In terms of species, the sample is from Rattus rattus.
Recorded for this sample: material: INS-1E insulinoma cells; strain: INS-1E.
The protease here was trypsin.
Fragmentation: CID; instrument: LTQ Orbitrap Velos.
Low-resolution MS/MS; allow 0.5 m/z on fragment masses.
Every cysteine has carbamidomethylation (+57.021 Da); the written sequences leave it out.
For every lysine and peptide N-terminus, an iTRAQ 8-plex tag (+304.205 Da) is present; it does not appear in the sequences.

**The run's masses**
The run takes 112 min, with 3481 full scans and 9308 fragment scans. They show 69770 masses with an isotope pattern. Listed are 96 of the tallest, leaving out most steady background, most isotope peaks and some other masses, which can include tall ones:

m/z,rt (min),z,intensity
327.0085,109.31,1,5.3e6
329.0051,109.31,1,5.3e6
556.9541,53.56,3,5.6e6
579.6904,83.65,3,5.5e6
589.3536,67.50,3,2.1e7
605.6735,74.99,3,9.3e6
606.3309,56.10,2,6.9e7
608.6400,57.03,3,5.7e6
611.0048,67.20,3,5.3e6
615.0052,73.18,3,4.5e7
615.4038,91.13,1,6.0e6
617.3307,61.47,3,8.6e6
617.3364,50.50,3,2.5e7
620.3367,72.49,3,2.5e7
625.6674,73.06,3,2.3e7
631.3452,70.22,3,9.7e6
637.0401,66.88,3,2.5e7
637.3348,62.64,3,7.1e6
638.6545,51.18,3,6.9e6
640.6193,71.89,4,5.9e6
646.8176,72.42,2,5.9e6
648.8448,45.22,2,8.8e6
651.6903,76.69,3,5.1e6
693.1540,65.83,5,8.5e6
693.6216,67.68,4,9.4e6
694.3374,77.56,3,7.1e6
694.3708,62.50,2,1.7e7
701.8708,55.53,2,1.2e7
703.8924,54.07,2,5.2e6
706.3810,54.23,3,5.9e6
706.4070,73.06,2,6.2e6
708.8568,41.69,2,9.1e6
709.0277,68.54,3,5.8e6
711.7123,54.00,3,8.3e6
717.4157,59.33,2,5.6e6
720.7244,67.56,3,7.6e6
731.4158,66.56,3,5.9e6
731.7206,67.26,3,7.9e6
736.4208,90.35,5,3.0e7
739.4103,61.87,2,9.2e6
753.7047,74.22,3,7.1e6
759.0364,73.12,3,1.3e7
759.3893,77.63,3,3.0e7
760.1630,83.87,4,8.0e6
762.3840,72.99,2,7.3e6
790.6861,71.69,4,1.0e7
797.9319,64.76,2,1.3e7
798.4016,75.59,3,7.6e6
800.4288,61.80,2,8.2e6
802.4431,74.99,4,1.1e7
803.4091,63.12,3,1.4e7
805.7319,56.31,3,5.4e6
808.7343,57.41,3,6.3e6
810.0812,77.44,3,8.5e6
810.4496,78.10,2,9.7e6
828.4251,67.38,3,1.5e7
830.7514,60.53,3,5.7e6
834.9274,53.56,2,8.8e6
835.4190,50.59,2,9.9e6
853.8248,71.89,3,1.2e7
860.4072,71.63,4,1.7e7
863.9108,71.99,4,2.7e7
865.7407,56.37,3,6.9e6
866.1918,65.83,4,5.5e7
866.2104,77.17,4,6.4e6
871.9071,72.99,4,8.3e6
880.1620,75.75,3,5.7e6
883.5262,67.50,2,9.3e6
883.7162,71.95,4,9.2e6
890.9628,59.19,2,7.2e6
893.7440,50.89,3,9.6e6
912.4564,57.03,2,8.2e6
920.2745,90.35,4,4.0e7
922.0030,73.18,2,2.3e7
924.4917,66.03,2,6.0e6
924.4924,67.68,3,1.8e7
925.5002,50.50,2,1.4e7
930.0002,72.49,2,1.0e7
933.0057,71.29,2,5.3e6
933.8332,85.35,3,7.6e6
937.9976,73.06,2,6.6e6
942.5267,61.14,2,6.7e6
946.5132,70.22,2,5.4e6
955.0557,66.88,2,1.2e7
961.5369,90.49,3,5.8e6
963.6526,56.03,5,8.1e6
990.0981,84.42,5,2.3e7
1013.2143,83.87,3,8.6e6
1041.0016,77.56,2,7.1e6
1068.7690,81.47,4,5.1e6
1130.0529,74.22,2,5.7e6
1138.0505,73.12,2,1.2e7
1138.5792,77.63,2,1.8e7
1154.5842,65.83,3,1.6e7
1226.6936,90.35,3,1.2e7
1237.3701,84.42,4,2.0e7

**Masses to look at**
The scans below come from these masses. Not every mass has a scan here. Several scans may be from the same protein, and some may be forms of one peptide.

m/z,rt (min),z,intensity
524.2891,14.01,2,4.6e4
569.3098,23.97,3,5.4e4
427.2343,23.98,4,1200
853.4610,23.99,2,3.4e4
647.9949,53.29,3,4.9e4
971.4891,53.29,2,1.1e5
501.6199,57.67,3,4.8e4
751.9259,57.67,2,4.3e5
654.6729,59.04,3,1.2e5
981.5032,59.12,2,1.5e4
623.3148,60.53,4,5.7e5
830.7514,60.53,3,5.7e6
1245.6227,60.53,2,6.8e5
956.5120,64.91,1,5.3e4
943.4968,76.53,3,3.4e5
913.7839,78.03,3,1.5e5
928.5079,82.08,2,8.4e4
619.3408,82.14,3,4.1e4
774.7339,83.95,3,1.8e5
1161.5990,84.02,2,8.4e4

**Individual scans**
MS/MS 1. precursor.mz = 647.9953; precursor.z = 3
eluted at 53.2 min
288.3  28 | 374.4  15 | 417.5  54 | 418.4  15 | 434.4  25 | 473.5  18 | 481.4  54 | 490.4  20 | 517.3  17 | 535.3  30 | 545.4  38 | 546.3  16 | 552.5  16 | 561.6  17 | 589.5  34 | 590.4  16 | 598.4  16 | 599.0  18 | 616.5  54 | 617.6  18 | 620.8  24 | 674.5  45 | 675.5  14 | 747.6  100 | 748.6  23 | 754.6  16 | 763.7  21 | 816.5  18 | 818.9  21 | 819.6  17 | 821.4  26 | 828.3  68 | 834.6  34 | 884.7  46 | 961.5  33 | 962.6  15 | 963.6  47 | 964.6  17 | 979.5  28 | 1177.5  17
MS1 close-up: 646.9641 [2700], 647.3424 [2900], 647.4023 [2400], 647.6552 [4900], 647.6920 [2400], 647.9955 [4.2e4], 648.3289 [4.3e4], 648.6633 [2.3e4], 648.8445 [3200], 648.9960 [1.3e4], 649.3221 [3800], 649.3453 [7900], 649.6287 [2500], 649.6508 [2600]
Explained peaks:
y2+ +LR: 288.3
y3+ +E: 417.5
y4+ +Q: 545.4
y5+ +E: 674.5
y6+ +M[Oxidation]: 821.4
y8+ +GT: 979.5
y8++: 490.4
y10++ +SE: 598.4
b1+ +E: 434.4
b2+ +T: 535.3
b4+ +VL: 747.6
b4++: 374.4
b5+ +S: 834.6
b6+ +E: 963.6
b8++ +GT: 561.6
b11++ +M[Oxidation]EQ: 763.7
b12++ +E: 828.3
b13++ +L: 884.7
y10-H2O++: 589.5
b2-H2O+: 517.3
b3-H2O+: 616.5
b5-H2O+: 816.5
b8-H2O++: 552.5
b11-H2O++: 754.6
b12-H2O++: 818.9
y3+ M+1: 418.4
y4+ M+1: 546.3
b3-H2O+ M+1: 617.6
y5+ M+1: 675.5
b4+ M+1: 748.6
b6+ M+1: 964.6
Peptide candidates:
1. ETVLSEGTM[Oxidation]EQELR - 99%
Protein: Dedicator of cytokinesis 6 (Dock6, A0A8I6ANH8, Rattus norvegicus)

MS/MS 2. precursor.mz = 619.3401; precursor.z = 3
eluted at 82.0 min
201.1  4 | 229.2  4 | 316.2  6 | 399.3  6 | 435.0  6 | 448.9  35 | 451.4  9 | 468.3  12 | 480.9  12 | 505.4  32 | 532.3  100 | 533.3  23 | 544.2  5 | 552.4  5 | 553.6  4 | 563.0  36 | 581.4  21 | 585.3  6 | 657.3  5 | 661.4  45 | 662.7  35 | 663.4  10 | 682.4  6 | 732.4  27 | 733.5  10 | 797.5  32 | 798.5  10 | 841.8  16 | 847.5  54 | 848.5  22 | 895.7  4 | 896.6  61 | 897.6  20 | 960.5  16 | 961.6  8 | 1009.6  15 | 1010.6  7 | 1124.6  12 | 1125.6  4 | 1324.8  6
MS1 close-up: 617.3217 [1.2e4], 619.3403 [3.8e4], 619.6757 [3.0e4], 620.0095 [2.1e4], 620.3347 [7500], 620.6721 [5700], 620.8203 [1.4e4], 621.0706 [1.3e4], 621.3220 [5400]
Explained peaks:
y4+: 532.3
y5+ +E: 661.4
y6+ +A: 732.4
y7+ +D: 847.5
y8+ +I: 960.5
y8++: 480.9
b1+ +Y: 468.3
b2+ +I: 581.4
b3+ +T: 682.4
b4+ +D: 797.5
b4++: 399.3
b5+ +V: 896.6
b5++: 448.9
b6+ +I: 1009.6
b6++: 505.4
b7+ +D: 1124.6
b7++: 563.0
b9+ +AE: 1324.8
b9++: 662.7
b12++ +PFI: 841.8
y4+ M+1: 533.3
y6+ M+1: 733.5
b4+ M+1: 798.5
y7+ M+1: 848.5
b5+ M+1: 897.6
y8+ M+1: 961.6
b6+ M+1: 1010.6
b7+ M+1: 1125.6
Peptide candidates:
1. YITDVIDAEPFIR - 99%
Protein: Kelch-like protein 12 (Klhl12, Q8R2H4, Rattus norvegicus)

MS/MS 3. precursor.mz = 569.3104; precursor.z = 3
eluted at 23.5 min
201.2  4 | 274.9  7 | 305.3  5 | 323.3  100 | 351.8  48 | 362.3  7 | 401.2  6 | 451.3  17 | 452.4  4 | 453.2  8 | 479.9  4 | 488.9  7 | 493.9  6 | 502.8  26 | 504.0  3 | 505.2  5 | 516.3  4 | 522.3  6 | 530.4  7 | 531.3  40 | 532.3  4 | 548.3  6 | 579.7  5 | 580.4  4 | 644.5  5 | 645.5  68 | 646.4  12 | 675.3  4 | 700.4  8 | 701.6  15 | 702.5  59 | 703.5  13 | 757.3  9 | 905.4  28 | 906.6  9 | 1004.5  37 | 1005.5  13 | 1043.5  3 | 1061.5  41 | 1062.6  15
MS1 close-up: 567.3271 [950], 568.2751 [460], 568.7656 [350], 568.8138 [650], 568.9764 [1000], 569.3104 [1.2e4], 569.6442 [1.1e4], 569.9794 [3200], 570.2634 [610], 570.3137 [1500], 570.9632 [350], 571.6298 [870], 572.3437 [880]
Explained peaks:
y1+ +K: 451.3
y2+ +P: 548.3
y2++: 274.9
y3+ +P: 645.5
y3++: 323.3
y4+ +G: 702.5
y4++: 351.8
y5++ +V: 401.2
y7++ +DD: 516.3
b1+ +G: 362.3
b4+ +PSE: 675.3
b6+ +DD: 905.4
b6++: 453.2
b7+ +V: 1004.5
b7++: 502.8
b8+ +G: 1061.5
b8++: 531.3
y2-H2O+: 530.4
b7-H2O++: 493.9
b8-H2O+: 1043.5
b8-H2O++: 522.3
y1+ M+1: 452.4
y3+ M+1: 646.4
y4+ M+1: 703.5
b6+ M+1: 906.6
b7+ M+1: 1005.5
b8+ M+1: 1062.6
Peptide candidates:
1. GPSEDDVGPPK - 99%
Protein: Nucleolar RNA helicase 2 (Ddx21, Q3B8Q1, Rattus norvegicus)

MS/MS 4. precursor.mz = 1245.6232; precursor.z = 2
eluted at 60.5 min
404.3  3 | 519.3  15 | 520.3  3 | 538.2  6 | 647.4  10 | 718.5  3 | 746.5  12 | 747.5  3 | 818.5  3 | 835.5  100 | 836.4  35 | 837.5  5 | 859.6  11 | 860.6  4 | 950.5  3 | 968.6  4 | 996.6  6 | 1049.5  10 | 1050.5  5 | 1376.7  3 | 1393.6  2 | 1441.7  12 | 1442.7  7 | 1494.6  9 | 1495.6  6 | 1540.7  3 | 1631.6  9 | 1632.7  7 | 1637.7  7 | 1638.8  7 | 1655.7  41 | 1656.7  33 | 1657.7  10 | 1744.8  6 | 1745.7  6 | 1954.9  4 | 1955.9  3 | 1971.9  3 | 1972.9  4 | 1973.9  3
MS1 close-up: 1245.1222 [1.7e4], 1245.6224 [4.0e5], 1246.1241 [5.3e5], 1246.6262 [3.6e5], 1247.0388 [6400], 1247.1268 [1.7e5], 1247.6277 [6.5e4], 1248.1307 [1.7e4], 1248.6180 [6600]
Explained peaks:
y4+: 538.2
y7+ +PAE: 835.5
y8+ +D: 950.5
y9+ +V: 1049.5
y12+ +QTD: 1393.6
y13+ +T: 1494.6
y14+ +H: 1631.6
y15+ +L: 1744.8
y17+ +QV: 1971.9
b1+ +V: 404.3
b2+ +D: 519.3
b3+ +Q: 647.4
b4+ +V: 746.5
b5+ +L: 859.6
b6+ +H: 996.6
b10+: 1441.7
b11+ +V: 1540.7
b12+ +D: 1655.7
y7-NH3+: 818.5
y12-NH3+: 1376.7
y17-NH3+: 1954.9
b12-H2O+: 1637.7
a4+: 718.5
a6+: 968.6
b4+ M+1: 747.5
y7+ M+1: 836.4
b5+ M+1: 860.6
y9+ M+1: 1050.5
b10+ M+1: 1442.7
y13+ M+1: 1495.6
y14+ M+1: 1632.7
b12+ M+1: 1656.7
y15+ M+1: 1745.7
y17-NH3+ M+1: 1955.9
y17+ M+1: 1972.9
Peptide candidates:
1. VDQVLHTQTDVDPAEEYAR - 99%
Protein: Thimet oligopeptidase (Thop1, P24155, Rattus norvegicus)

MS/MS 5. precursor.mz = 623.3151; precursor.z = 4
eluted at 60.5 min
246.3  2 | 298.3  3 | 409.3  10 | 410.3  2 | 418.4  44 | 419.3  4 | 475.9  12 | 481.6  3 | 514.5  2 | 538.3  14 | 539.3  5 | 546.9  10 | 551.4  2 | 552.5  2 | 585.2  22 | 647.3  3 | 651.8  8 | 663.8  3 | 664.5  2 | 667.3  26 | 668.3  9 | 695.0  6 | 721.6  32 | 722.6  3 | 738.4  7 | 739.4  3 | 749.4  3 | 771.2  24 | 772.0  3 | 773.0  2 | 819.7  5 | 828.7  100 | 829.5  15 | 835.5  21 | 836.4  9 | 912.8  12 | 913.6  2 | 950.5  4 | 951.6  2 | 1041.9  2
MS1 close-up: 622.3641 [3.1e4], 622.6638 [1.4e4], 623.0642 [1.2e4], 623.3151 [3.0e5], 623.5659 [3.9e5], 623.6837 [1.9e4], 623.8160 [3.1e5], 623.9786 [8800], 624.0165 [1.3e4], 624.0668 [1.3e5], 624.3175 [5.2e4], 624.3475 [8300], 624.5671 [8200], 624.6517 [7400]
Same neutral mass as scan 4, in a different charge state and at about the same time. Shared peaks include that scan's b3+, y4+, y7+ and y8+.
Explained peaks:
y2+ +AR: 246.3
y3+ +Y: 409.3
y4+ +E: 538.3
y5+ +E: 667.3
y6+ +A: 738.4
y7+ +P: 835.5
y7++: 418.4
y8+ +D: 950.5
y8++: 475.9
b3+ +VDQ: 647.3
b9++: 663.8
b10++ +D: 721.6
b11++ +V: 771.2
b12++ +D: 828.7
b14++ +PA: 912.8
y3+ M+1: 410.3
y4+ M+1: 539.3
y5+ M+1: 668.3
y6+ M+1: 739.4
y7+ M+1: 836.4
y8+ M+1: 951.6
Peptide candidates:
1. VDQVLHTQTDVDPAEEYAR - 99%
Protein: Thimet oligopeptidase (Thop1, P24155, Rattus norvegicus)

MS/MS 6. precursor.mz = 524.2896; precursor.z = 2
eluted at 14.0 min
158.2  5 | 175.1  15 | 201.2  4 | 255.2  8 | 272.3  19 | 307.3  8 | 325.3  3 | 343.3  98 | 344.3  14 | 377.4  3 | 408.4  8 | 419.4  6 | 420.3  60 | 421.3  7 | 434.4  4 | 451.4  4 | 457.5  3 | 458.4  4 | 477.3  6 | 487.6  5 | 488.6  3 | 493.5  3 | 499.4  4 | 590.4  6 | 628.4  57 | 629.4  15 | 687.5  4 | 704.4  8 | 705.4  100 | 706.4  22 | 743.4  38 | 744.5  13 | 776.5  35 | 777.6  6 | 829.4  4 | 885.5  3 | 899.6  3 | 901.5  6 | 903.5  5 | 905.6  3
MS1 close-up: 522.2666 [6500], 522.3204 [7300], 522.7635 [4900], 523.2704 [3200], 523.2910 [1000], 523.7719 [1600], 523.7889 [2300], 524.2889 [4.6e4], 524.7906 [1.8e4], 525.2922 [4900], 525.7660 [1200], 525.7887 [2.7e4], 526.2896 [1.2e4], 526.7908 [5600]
Explained peaks:
y1+ +R: 175.1
y2+ +P: 272.3
y3+ +A: 343.3
y4+ +D: 458.4
y6+ +GL: 628.4
b1+ +D: 420.3
b2+ +G: 477.3
b3+ +L: 590.4
b4+ +D: 705.4
b5+ +A: 776.5
y1-NH3+: 158.2
y2-NH3+: 255.2
y3-H2O+: 325.3
b4-H2O+: 687.5
b1+ M+1: 421.3
y6+ M+1: 629.4
b4+ M+1: 706.4
b5+ M+1: 777.6
Peptide candidates:
1. DGLDAPR - 99%
Protein: RBPJ-interacting and tubulin-associated protein 1 (Rita1, Q2KJ10, Rattus norvegicus)

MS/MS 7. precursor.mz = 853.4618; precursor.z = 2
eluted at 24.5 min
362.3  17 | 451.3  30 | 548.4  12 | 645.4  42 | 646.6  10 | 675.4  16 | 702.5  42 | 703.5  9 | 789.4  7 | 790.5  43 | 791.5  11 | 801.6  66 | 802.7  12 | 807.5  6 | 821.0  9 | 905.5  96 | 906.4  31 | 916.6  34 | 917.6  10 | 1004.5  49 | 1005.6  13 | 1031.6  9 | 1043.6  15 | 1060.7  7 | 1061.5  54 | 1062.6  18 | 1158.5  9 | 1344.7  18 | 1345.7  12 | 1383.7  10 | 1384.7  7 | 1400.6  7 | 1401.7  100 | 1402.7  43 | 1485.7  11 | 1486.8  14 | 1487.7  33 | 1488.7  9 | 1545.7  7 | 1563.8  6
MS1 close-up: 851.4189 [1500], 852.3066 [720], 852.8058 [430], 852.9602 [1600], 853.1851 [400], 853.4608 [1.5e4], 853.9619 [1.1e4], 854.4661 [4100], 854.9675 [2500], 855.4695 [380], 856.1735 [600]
Same neutral mass as scan 3, at another charge. Recurring here: scan 3's b4+, b6+, b7+, b8+, y1+, y2+, y3+ and y4+.
Explained peaks:
y1+ +K: 451.3
y2+ +P: 548.4
y3+ +P: 645.4
y4+ +G: 702.5
y5+ +V: 801.6
y6+ +D: 916.6
y7+ +D: 1031.6
y10+ +PSE: 1344.7
b1+ +G: 362.3
b4+ +PSE: 675.4
b5+ +D: 790.5
b6+ +D: 905.5
b7+ +V: 1004.5
b8+ +G: 1061.5
b9+ +P: 1158.5
b8-H2O+: 1043.6
y3+ M+1: 646.6
y4+ M+1: 703.5
b5+ M+1: 791.5
y5+ M+1: 802.7
b6+ M+1: 906.4
y6+ M+1: 917.6
b7+ M+1: 1005.6
b8+ M+1: 1062.6
y10+ M+1: 1345.7
Peptide candidates:
1. GPSEDDVGPPK - 99%
Protein: Nucleolar RNA helicase 2 (Ddx21, Q3B8Q1, Rattus norvegicus)

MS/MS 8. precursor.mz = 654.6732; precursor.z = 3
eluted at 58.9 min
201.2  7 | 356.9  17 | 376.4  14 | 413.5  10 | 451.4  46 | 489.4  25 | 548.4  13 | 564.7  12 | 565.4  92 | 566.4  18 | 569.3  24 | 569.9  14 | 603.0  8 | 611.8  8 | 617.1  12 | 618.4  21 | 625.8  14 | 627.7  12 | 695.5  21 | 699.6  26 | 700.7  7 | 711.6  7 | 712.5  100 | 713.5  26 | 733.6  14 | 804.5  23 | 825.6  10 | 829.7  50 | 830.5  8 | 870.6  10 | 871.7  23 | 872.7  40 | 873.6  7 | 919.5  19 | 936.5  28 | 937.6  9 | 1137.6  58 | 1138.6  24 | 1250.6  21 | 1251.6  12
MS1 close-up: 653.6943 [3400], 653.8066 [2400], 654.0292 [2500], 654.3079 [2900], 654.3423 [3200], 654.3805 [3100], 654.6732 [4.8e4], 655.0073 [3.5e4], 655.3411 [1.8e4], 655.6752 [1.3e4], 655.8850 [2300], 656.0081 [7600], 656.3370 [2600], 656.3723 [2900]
Explained peaks:
y1+ +K: 451.4
y2+ +N: 565.4
y3+ +M[Oxidation]: 712.5
y3++: 356.9
y4+ +I: 825.6
y4++: 413.5
b1+ +A: 376.4
b2+ +I: 489.4
b3+ +E: 618.4
b4+ +D: 733.6
b5+ +A: 804.5
b6+ +D: 919.5
b7+ +W[Dioxidation]: 1137.6
b7++: 569.3
b8+ +I: 1250.6
b8++: 625.8
b9++ +M[Oxidation]: 699.6
y2-NH3+: 548.4
y3-NH3+: 695.5
b8-H2O++: 617.1
y2+ M+1: 566.4
y3+ M+1: 713.5
b7+ M+1: 1138.6
b8+ M+1: 1251.6
Peptide candidates:
1. AIEDADW[Dioxidation]IM[Oxidation]NK - 90%
Protein: LYR motif-containing protein 9 (Lyrm9, B2RZD7, Rattus norvegicus)

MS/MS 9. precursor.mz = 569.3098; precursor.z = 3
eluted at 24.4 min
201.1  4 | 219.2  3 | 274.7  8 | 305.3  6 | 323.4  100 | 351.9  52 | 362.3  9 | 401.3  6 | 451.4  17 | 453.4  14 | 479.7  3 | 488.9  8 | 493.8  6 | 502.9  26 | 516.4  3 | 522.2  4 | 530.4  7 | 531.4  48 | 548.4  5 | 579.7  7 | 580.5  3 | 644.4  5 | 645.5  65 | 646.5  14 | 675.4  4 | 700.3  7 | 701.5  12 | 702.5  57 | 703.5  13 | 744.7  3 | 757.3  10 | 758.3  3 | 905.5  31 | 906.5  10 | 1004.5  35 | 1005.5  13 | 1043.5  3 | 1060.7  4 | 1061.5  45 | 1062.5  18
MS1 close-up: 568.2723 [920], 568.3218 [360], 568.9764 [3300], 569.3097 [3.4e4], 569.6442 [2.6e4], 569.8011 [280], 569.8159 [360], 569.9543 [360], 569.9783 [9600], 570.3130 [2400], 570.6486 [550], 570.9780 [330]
Same neutral mass as scan 7, in a different charge state and at about the same time. Recurring here: scan 7's b4+, b6+, b7+, b8+, y1+, y2+, y3+ and y4+.
Explained peaks:
y1+ +K: 451.4
y2+ +P: 548.4
y2++: 274.7
y3+ +P: 645.5
y3++: 323.4
y4+ +G: 702.5
y4++: 351.9
y5++ +V: 401.3
y7++ +DD: 516.4
b1+ +G: 362.3
b4+ +PSE: 675.4
b6+ +DD: 905.5
b6++: 453.4
b7+ +V: 1004.5
b7++: 502.9
b8+ +G: 1061.5
b8++: 531.4
y2-H2O+: 530.4
b7-H2O++: 493.8
b8-H2O+: 1043.5
b8-H2O++: 522.2
y3+ M+1: 646.5
y4+ M+1: 703.5
b6+ M+1: 906.5
b7+ M+1: 1005.5
b8+ M+1: 1062.5
Peptide candidates:
1. GPSEDDVGPPK - 99%
Protein: Nucleolar RNA helicase 2 (Ddx21, Q3B8Q1, Rattus norvegicus)

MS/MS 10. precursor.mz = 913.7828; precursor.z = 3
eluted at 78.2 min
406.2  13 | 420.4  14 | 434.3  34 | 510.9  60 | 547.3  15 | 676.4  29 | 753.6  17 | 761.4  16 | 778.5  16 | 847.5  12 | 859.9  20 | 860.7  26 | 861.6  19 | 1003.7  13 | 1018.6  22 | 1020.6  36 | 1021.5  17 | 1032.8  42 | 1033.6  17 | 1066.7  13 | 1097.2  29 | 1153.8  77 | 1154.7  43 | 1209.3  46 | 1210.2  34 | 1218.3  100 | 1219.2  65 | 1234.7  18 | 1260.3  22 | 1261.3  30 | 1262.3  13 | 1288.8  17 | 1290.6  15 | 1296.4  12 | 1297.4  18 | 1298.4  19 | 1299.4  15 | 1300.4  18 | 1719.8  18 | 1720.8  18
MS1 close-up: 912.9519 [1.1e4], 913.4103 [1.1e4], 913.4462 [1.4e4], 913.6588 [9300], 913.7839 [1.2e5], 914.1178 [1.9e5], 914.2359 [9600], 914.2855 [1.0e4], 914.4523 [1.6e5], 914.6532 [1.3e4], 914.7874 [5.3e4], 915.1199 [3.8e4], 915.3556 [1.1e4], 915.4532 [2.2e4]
Explained peaks:
y3+ +ACR: 406.2
y6+ +SER: 778.5
y8+ +LE: 1020.6
y8++: 510.9
y12++: 753.6
y17++: 1032.8
y18++ +E: 1097.2
y19++ +L: 1153.8
b1+ +E: 434.3
b2+ +L: 547.3
b3+ +E: 676.4
b6+ +TQI: 1018.6
b8+ +SE: 1234.7
b12+: 1719.8
b12++: 860.7
y6-NH3+: 761.4
y8+ M+1: 1021.5
b12+ M+1: 1720.8
Peptide candidates:
1. ELETQISELQEDLESERACR - 90%
Protein: Myosin-9 (Myh9, Q62812, Rattus norvegicus)

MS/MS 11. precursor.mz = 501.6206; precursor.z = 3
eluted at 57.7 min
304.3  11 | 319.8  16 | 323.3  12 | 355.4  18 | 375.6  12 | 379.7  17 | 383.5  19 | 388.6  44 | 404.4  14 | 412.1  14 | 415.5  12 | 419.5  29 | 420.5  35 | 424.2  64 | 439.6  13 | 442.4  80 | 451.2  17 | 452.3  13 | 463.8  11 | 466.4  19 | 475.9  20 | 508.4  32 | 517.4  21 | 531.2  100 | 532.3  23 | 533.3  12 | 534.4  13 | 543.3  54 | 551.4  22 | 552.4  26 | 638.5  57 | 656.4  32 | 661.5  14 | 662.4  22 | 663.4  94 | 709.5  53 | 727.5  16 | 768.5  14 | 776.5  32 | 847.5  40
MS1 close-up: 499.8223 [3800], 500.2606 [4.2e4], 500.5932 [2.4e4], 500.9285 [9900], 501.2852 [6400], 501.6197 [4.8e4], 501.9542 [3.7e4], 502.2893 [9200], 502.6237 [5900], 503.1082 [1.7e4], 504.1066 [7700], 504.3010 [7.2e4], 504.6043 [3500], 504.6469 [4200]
Explained peaks:
y4+: 442.4
y5+ +T: 543.3
y6+ +L: 656.4
y7+ +A: 727.5
b3+ +DDQ: 663.4
b4+ +L: 776.5
b5+ +A: 847.5
b5++: 424.2
b7++ +LT: 531.2
y9-H2O++: 475.9
b2-H2O+: 517.4
b5-H2O++: 415.5
Peptide candidates:
1. DDQLALTPIGR - 99%
Protein: ATP-dependent RNA helicase DHX33 (Dhx33, A6HGB4, Rattus norvegicus)

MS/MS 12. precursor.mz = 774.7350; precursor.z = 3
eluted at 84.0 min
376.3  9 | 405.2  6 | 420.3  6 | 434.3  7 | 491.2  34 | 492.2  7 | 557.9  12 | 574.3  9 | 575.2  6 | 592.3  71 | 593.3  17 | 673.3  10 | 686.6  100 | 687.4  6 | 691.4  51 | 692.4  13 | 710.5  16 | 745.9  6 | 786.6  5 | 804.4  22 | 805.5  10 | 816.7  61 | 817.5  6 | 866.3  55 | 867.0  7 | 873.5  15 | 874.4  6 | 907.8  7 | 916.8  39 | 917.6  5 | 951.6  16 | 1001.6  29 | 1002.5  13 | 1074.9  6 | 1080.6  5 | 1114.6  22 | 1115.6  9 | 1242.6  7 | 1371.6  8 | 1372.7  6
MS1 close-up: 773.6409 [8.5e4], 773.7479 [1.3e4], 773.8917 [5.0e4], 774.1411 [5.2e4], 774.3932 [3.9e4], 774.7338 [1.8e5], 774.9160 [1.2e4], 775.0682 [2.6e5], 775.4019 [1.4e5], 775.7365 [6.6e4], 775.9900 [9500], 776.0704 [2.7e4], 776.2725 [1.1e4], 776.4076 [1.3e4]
Explained peaks:
y3+ +NSR: 376.3
y4+ +D: 491.2
y5+ +T: 592.3
y6+ +V: 691.4
y7+ +L: 804.4
y8+ +F: 951.6
y9+ +E: 1080.6
b1+ +E: 434.3
b3+ +YL: 710.5
b4+ +Y: 873.5
b5+ +Q: 1001.6
b6+ +L: 1114.6
b6++: 557.9
b7+ +Q: 1242.6
b8+ +E: 1371.6
b8++: 686.6
b10++ +FL: 816.7
b11++ +V: 866.3
b12++ +T: 916.8
y5-H2O+: 574.3
y6-H2O+: 673.3
y7-H2O+: 786.6
y4+ M+1: 492.2
y5+ M+1: 593.3
y7+ M+1: 805.5
b4+ M+1: 874.4
b5+ M+1: 1002.5
b6+ M+1: 1115.6
b8+ M+1: 1372.7
Peptide candidates:
1. EYLYQLQEFLVTDNSR - 99%
Protein: Serine/threonine-protein phosphatase 4 regulatory subunit 1 (Ppp4r1, Q8VI02, Rattus norvegicus)

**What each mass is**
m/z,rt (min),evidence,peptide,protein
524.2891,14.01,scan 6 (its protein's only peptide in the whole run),DGLDAPR,Rita1 (rests on one peptide)
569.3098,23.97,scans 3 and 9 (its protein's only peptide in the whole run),GPSEDDVGPPK,Ddx21 (rests on one peptide)
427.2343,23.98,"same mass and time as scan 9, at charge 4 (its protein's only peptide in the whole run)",GPSEDDVGPPK,Ddx21 (rests on one peptide)
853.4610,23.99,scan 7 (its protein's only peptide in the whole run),GPSEDDVGPPK,Ddx21 (rests on one peptide)
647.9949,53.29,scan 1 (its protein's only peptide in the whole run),ETVLSEGTM[Oxidation]EQELR,Dock6 (rests on one peptide)
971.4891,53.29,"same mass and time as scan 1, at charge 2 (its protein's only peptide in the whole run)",ETVLSEGTM[Oxidation]EQELR,Dock6 (rests on one peptide)
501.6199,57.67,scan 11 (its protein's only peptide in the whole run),DDQLALTPIGR,Dhx33 (rests on one peptide)
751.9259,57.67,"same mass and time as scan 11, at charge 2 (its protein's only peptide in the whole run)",DDQLALTPIGR,Dhx33 (rests on one peptide)
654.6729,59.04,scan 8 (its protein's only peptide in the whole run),AIEDADW[Dioxidation]IM[Oxidation]NK,Lyrm9 (rests on one peptide)
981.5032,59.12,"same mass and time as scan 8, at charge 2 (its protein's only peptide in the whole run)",AIEDADW[Dioxidation]IM[Oxidation]NK,Lyrm9 (rests on one peptide)
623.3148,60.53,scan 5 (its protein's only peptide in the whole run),VDQVLHTQTDVDPAEEYAR,Thop1 (rests on one peptide)
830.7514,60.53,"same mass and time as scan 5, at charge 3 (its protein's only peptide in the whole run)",VDQVLHTQTDVDPAEEYAR,Thop1 (rests on one peptide)
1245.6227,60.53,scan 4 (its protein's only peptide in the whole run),VDQVLHTQTDVDPAEEYAR,Thop1 (rests on one peptide)
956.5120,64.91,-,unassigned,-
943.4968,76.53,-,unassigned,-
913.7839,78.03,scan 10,ELETQISELQEDLESERACR,Myh9
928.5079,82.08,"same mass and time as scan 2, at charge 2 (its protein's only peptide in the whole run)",YITDVIDAEPFIR,Klhl12 (rests on one peptide)
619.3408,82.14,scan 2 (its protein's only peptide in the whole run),YITDVIDAEPFIR,Klhl12 (rests on one peptide)
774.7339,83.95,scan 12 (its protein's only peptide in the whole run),EYLYQLQEFLVTDNSR,Ppp4r1 (rests on one peptide)
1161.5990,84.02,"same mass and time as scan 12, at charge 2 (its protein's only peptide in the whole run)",EYLYQLQEFLVTDNSR,Ppp4r1 (rests on one peptide)